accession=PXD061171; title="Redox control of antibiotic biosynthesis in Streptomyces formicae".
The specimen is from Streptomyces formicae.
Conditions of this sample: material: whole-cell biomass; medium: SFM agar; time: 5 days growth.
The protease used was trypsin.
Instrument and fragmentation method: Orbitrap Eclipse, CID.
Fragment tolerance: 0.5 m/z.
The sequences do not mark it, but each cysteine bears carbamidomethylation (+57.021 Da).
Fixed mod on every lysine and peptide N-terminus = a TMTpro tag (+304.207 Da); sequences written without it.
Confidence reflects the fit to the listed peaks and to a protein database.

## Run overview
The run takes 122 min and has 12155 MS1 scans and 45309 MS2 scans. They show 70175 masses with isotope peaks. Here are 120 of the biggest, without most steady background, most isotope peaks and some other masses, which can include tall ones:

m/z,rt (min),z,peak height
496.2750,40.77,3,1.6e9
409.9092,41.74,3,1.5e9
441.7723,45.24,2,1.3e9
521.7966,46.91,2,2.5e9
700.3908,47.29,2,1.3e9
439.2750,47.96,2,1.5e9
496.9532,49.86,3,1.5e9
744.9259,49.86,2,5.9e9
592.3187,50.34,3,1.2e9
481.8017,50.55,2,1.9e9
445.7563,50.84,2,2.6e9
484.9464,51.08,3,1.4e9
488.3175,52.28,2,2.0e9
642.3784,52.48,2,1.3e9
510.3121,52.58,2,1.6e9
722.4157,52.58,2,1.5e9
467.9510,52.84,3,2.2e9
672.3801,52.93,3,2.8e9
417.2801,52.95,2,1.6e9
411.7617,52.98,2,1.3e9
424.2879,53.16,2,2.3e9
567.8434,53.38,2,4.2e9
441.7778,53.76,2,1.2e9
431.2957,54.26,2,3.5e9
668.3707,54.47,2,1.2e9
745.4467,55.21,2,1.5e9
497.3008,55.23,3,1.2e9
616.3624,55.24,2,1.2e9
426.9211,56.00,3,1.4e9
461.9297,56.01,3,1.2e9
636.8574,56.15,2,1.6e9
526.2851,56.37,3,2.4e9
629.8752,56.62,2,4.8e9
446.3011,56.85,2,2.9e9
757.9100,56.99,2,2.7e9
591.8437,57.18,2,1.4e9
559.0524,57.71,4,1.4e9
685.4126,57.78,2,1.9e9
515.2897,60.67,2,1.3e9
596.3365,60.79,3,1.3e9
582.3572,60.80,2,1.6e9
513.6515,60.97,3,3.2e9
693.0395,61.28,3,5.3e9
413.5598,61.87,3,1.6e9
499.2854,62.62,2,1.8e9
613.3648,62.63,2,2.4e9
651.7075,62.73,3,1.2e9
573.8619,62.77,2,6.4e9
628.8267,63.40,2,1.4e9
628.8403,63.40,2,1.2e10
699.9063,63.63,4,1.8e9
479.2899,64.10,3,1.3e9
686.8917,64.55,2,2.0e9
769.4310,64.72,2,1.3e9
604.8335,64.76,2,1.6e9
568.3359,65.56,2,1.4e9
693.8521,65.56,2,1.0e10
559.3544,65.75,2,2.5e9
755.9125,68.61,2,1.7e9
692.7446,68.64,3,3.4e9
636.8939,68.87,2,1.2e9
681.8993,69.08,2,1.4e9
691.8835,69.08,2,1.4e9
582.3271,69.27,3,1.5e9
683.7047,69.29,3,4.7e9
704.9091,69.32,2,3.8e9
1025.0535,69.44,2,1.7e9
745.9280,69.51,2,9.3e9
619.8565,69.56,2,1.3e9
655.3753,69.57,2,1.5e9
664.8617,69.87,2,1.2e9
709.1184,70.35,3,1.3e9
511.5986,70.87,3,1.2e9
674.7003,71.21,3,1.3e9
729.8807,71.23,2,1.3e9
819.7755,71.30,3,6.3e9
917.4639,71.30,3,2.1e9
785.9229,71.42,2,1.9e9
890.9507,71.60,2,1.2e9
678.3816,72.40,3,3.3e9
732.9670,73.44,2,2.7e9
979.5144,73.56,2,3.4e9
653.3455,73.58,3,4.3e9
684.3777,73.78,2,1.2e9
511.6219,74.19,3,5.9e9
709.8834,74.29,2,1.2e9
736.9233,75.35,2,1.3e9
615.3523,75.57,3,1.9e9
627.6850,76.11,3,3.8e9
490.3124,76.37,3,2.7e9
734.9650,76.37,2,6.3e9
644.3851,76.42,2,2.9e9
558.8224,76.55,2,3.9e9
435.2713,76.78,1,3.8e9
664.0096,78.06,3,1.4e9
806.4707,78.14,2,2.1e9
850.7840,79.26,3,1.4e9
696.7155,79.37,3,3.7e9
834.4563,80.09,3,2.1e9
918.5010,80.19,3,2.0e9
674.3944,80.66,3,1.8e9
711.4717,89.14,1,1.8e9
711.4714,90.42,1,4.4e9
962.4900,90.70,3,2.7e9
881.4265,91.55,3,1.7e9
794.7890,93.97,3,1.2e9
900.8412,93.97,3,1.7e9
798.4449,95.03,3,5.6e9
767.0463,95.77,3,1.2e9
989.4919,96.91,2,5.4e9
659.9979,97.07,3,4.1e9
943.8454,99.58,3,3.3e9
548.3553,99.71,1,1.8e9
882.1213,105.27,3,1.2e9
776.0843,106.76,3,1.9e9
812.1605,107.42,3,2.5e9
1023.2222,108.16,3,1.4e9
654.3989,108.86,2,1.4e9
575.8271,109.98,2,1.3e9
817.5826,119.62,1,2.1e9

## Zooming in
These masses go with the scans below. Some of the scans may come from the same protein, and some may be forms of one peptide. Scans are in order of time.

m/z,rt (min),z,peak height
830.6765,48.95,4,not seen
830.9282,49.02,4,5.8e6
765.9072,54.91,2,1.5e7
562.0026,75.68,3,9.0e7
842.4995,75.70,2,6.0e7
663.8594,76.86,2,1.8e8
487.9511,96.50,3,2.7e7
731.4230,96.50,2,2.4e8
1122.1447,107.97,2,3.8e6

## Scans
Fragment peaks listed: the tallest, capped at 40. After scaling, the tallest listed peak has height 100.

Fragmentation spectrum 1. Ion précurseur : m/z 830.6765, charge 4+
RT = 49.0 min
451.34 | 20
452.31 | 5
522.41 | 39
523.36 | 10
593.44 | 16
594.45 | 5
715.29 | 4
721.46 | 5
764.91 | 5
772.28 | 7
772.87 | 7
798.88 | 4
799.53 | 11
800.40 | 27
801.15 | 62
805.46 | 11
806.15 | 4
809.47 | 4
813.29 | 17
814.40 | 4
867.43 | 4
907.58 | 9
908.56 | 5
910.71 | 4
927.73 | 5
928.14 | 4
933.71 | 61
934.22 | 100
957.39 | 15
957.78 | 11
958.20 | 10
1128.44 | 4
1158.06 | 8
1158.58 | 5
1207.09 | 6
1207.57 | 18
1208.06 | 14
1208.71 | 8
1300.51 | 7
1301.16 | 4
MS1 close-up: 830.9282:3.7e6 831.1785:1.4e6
Matches:
1. AKPCSSTSTAPN[Deamidated]GDSGDAVGEQAAK | fair
From: Large membrane protein (KY5_2145, A0A291Q6P5), if the peptide is right
Identified fragments: 451.34 -> y(1) +K, 522.41 -> y(2) +A, 593.44 -> y(3) +A, 721.46 -> y(4) +Q, 907.58 -> y(6) +GE, 1208.06 -> y(22)^2+, 764.91 -> b(9)^2+, 800.40 -> b(10)^2+ +A, 1207.57 -> b(19)^2+, 1300.51 -> b(21)^2+ +GE, 452.31 -> y(1) isotope, 523.36 -> y(2) isotope, 594.45 -> y(3) isotope, 908.56 -> y(6) isotope

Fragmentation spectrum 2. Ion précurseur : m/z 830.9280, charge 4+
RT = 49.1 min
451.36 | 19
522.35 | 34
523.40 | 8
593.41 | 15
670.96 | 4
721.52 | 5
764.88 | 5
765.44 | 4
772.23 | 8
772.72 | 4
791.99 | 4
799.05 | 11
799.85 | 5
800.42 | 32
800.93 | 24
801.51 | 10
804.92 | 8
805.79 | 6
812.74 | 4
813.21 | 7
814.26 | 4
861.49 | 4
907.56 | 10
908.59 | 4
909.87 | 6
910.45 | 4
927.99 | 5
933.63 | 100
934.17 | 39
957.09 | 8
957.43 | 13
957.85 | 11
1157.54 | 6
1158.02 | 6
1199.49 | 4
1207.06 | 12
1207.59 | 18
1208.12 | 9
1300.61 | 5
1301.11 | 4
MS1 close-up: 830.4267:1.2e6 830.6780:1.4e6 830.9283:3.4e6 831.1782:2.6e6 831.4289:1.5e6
Matches:
1. AKPCSSTSTAPN[Deamidated]GDSGDAVGEQAAK selected as M+1 | good
From: Large membrane protein (KY5_2145, A0A291Q6P5)
Identified fragments: 451.36 -> y(1) +K, 522.35 -> y(2) +A, 593.41 -> y(3) +A, 721.52 -> y(4) +Q, 907.56 -> y(6) +GE, 812.74 -> y(14)^2+, 670.96 -> b(7)^2+, 764.88 -> b(9)^2+ +ST, 800.42 -> b(10)^2+ +A, 1157.54 -> b(18)^2+, 1207.59 -> b(19)^2+ +V, 523.40 -> y(2) isotope, 908.59 -> y(6) isotope

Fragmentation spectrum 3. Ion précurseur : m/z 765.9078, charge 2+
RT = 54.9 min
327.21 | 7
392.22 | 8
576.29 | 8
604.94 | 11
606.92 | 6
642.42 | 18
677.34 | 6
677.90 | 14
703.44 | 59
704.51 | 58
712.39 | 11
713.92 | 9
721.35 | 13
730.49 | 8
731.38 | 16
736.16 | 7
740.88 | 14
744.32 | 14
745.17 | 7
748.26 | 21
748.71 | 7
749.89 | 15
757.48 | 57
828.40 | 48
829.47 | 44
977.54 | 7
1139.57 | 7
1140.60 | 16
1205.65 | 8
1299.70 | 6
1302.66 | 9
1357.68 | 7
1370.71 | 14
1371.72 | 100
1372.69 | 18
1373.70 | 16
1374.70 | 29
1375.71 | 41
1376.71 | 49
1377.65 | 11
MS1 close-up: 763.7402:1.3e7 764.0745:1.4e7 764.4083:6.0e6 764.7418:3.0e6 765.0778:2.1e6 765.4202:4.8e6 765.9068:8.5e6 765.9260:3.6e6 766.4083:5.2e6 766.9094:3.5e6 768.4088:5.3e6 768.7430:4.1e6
Matches:
1. SYSADGASLTVR | speculative
From: Large membrane protein (KY5_2145, A0A291Q6P5), if the peptide is right
Identified fragments: 703.44 -> y(7), 1139.57 -> y(11), 392.22 -> b(1) +S, 642.42 -> b(3) +YS, 828.40 -> b(5) +AD

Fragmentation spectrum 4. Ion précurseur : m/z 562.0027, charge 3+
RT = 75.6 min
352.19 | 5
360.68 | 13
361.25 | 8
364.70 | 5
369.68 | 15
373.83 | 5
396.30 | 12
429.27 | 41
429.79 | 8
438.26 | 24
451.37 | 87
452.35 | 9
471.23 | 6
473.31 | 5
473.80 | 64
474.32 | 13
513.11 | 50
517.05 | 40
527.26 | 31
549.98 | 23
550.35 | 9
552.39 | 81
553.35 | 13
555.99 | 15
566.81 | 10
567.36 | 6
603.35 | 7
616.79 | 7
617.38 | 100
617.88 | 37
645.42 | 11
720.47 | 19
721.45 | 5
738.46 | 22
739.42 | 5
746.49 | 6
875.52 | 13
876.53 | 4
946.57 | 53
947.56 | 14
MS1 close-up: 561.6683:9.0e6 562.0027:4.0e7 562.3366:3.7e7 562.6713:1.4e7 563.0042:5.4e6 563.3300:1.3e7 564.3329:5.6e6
Matches:
1. QVLTEAWTK | firm
From: Omega-amino acid--pyruvate aminotransferase (KY5_5809c, A0A291QH32)
Identified fragments: 451.37 -> y(1) +K, 552.39 -> y(2) +T, 738.46 -> y(3) +W, 369.68 -> y(3)^2+, 645.42 -> b(3) +QVL, 746.49 -> b(4) +T, 373.83 -> b(4)^2+, 875.52 -> b(5) +E, 438.26 -> b(5)^2+, 946.57 -> b(6) +A, 473.80 -> b(6)^2+, 566.81 -> b(7)^2+ +W, 720.47 -> y(3)-H2O, 396.30 -> y(4)-H2O^2+, 364.70 -> b(4)-H2O^2+, 429.27 -> b(5)-H2O^2+, 617.38 -> b(8)^2+ or a(3), 555.99 -> precursor-H2O^3+, 452.35 -> y(1) isotope, 553.35 -> y(2) isotope, 739.42 -> y(3) isotope, 876.53 -> b(5) isotope, 947.56 -> b(6) isotope

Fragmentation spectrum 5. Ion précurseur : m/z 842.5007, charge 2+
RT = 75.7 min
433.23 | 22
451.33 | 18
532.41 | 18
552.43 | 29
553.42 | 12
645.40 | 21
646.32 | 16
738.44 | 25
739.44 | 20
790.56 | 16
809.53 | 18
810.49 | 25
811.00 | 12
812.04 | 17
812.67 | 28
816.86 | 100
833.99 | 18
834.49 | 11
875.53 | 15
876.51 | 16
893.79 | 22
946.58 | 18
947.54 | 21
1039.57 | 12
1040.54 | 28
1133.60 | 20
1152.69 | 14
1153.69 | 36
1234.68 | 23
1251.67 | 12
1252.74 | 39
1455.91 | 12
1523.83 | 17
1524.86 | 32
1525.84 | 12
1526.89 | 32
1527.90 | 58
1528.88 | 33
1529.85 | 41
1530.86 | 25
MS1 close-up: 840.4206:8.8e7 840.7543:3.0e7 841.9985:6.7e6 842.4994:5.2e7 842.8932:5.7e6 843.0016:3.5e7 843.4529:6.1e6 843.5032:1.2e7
The same neutral mass as scan 4, in a different charge state and at about the same time. Shared peaks include that scan's b(3), b(5), b(6), y(1), y(2) and y(3).
Matches:
1. QVLTEAWTK | firm
From: Omega-amino acid--pyruvate aminotransferase (KY5_5809c, A0A291QH32)
Identified fragments: 451.33 -> y(1) +K, 552.43 -> y(2) +T, 738.44 -> y(3) +W, 809.53 -> y(4) +A, 1039.57 -> y(6) +TE, 1152.69 -> y(7) +L, 1251.67 -> y(8) +V, 433.23 -> b(1) +Q, 532.41 -> b(2) +V, 645.40 -> b(3) +L, 875.53 -> b(5) +TE, 946.58 -> b(6) +A, 1234.68 -> y(8)-NH3, 553.42 -> y(2) isotope

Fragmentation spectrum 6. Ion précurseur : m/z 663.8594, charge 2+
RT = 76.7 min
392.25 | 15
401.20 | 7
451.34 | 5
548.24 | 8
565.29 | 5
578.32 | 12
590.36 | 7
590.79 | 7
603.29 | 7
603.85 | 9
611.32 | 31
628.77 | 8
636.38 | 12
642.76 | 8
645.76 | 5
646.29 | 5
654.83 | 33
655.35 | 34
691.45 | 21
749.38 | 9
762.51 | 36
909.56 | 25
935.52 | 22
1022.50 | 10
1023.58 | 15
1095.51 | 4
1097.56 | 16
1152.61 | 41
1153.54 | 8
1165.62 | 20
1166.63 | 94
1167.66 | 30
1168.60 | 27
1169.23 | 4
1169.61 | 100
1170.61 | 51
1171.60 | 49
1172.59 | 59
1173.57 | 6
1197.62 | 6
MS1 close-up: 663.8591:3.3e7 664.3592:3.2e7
Matches:
1. SWLAFNER | firm
From: Polyphosphate kinase (ppk, A0A291QBH5)
Identified fragments: 565.29 -> y(4), 636.38 -> y(5) +A, 749.38 -> y(6) +L, 935.52 -> y(7) +W, 392.25 -> b(1) +S, 578.32 -> b(2) +W, 691.45 -> b(3) +L, 762.51 -> b(4) +A, 909.56 -> b(5) +F, 1023.58 -> b(6) +N, 1152.61 -> b(7) +E, 401.20 -> y(3)-NH3, 548.24 -> y(4)-NH3, 655.35 -> precursor-H2O^2+, 1153.54 -> b(7) isotope

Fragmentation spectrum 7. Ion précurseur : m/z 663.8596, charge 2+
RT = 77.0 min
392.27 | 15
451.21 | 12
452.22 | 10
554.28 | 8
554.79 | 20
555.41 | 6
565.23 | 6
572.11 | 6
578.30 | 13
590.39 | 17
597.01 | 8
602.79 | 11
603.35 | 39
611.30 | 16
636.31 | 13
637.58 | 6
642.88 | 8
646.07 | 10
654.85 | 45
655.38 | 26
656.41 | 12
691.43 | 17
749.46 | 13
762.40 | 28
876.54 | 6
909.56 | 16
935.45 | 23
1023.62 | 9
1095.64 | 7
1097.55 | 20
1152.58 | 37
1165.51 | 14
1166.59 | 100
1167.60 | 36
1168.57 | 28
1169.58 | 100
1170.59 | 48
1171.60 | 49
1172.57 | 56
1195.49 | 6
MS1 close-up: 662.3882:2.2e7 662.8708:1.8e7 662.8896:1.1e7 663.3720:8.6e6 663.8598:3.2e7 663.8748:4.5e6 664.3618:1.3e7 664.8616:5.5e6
Same precursor as scan 6 and at about the same time. The peaks in common include that scan's b(4), b(5), b(6), b(7), y(4), y(5), y(6) and y(7).
Matches:
1. SWLAFNER | firm
From: Polyphosphate kinase (ppk, A0A291QBH5)
Identified fragments: 565.23 -> y(4), 636.31 -> y(5) +A, 749.46 -> y(6) +L, 935.45 -> y(7) +W, 392.27 -> b(1) +S, 578.30 -> b(2) +W, 691.43 -> b(3) +L, 762.40 -> b(4) +A, 909.56 -> b(5) +F, 1023.62 -> b(6) +N, 1152.58 -> b(7) +E, 654.85 -> precursor-H2O^2+

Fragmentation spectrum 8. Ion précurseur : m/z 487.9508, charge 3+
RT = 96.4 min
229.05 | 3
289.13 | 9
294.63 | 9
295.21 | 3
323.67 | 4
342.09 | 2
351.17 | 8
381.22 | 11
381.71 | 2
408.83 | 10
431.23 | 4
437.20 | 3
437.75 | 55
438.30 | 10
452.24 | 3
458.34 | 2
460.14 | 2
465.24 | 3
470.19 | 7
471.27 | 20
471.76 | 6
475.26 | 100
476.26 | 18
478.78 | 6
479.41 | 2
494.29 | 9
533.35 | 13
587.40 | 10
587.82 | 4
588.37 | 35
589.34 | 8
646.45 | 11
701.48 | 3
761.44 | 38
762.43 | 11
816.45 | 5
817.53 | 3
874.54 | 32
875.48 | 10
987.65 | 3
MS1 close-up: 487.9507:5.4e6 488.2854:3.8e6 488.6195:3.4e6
Matches:
1. EVLDLIWNR | firm
From: Polyphosphate kinase (ppk, A0A291QBH5)
Identified fragments: 289.13 -> y(2) +NR, 475.26 -> y(3) +W, 588.37 -> y(4) +I, 294.63 -> y(4)^2+, 701.48 -> y(5) +L, 351.17 -> y(5)^2+, 816.45 -> y(6) +D, 408.83 -> y(6)^2+, 465.24 -> y(7)^2+ +L, 533.35 -> b(2) +EV, 646.45 -> b(3) +L, 761.44 -> b(4) +D, 381.22 -> b(4)^2+, 874.54 -> b(5) +L, 437.75 -> b(5)^2+, 987.65 -> b(6) +I, 494.29 -> b(6)^2+, 587.40 -> b(7)^2+ +W, 476.26 -> y(3) isotope, 589.34 -> y(4) isotope, 762.43 -> b(4) isotope, 817.53 -> y(6) isotope, 875.48 -> b(5) isotope

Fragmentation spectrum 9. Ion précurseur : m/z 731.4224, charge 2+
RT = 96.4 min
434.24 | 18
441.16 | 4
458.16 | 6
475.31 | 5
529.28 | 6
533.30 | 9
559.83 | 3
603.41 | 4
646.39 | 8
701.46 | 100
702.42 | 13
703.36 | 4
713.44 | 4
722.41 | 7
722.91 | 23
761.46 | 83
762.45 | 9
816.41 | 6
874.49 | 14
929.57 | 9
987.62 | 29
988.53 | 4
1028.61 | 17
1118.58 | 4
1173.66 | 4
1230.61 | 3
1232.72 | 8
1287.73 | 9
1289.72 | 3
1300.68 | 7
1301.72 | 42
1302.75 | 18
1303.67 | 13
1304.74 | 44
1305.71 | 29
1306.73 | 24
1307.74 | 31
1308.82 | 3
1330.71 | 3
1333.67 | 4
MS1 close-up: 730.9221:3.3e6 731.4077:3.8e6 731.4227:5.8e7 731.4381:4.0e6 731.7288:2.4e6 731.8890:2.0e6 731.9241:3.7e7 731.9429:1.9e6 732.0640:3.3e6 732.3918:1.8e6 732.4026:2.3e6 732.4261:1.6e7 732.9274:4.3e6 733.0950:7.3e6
The same neutral mass as scan 8, in a different charge state and at about the same time. The peaks in common include scan 8's b(2), b(3), b(4), b(5), b(6), y(3), y(5) and y(6).
Matches:
1. EVLDLIWNR | firm
From: Polyphosphate kinase (ppk, A0A291QBH5)
Identified fragments: 475.31 -> y(3) +WNR, 701.46 -> y(5) +LI, 816.41 -> y(6) +D, 929.57 -> y(7) +L, 1028.61 -> y(8) +V, 434.24 -> b(1) +E, 533.30 -> b(2) +V, 646.39 -> b(3) +L, 761.46 -> b(4) +D, 874.49 -> b(5) +L, 987.62 -> b(6) +I, 1173.66 -> b(7) +W, 1287.73 -> b(8) +N, 458.16 -> y(3)-NH3, 722.41 -> precursor-H2O^2+, 702.42 -> y(5) isotope, 762.45 -> b(4) isotope, 988.53 -> b(6) isotope

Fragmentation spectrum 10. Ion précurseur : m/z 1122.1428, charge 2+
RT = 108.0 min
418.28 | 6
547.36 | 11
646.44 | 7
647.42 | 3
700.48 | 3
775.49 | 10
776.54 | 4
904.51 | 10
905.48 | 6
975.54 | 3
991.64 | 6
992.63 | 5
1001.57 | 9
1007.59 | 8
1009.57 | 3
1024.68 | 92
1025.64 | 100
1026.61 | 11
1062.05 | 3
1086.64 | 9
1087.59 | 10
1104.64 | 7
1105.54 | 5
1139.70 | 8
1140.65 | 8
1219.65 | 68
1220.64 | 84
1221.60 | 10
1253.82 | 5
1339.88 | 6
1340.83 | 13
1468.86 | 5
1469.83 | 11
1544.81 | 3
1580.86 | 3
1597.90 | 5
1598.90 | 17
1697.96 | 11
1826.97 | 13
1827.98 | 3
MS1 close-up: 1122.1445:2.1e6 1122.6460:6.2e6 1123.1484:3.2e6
Matches:
1. LEVEESIDPNILSLLVR | firm
From: Polyphosphate kinase (ppk, A0A291QBH5)
Identified fragments: 700.48 -> y(6), 1024.68 -> y(9) +PNI, 1139.70 -> y(10) +D, 1339.88 -> y(12) +SI, 1468.86 -> y(13) +E, 1597.90 -> y(14) +E, 418.28 -> b(1) +L, 547.36 -> b(2) +E, 646.44 -> b(3) +V, 775.49 -> b(4) +E, 904.51 -> b(5) +E, 991.64 -> b(6) +S, 1104.64 -> b(7) +I, 1219.65 -> b(8) +D, 1007.59 -> y(9)-NH3, 1580.86 -> y(14)-NH3, 1086.64 -> b(7)-H2O, 1087.59 -> b(7)-NH3, 647.42 -> b(3) isotope, 776.54 -> b(4) isotope, 905.48 -> b(5) isotope, 992.63 -> b(6) isotope, 1105.54 -> b(7) isotope

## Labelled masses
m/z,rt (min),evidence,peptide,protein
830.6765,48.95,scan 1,AKPCSSTSTAPN[Deamidated]GDSGDAVGEQAAK (uncertain),"Large membrane protein (A0A291Q6P5), if the peptide is right"
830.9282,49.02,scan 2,AKPCSSTSTAPN[Deamidated]GDSGDAVGEQAAK selected as M+1,Large membrane protein (A0A291Q6P5)
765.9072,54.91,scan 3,SYSADGASLTVR (only a guess),"Large membrane protein (A0A291Q6P5), if the peptide is right"
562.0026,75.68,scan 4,QVLTEAWTK,Omega-amino acid--pyruvate aminotransferase (A0A291QH32)
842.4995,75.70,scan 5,QVLTEAWTK,Omega-amino acid--pyruvate aminotransferase (A0A291QH32)
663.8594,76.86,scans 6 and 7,SWLAFNER,ppk
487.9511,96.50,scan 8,EVLDLIWNR,ppk
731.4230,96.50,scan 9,EVLDLIWNR,ppk
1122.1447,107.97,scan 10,LEVEESIDPNILSLLVR,ppk

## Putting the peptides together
- Scans 6, 7, 8, 9 and 10: 3 peptides of Polyphosphate kinase (ppk, A0A291QBH5). These scans cover residues 105-112, 169-177 and 350-366 of its 783 residues.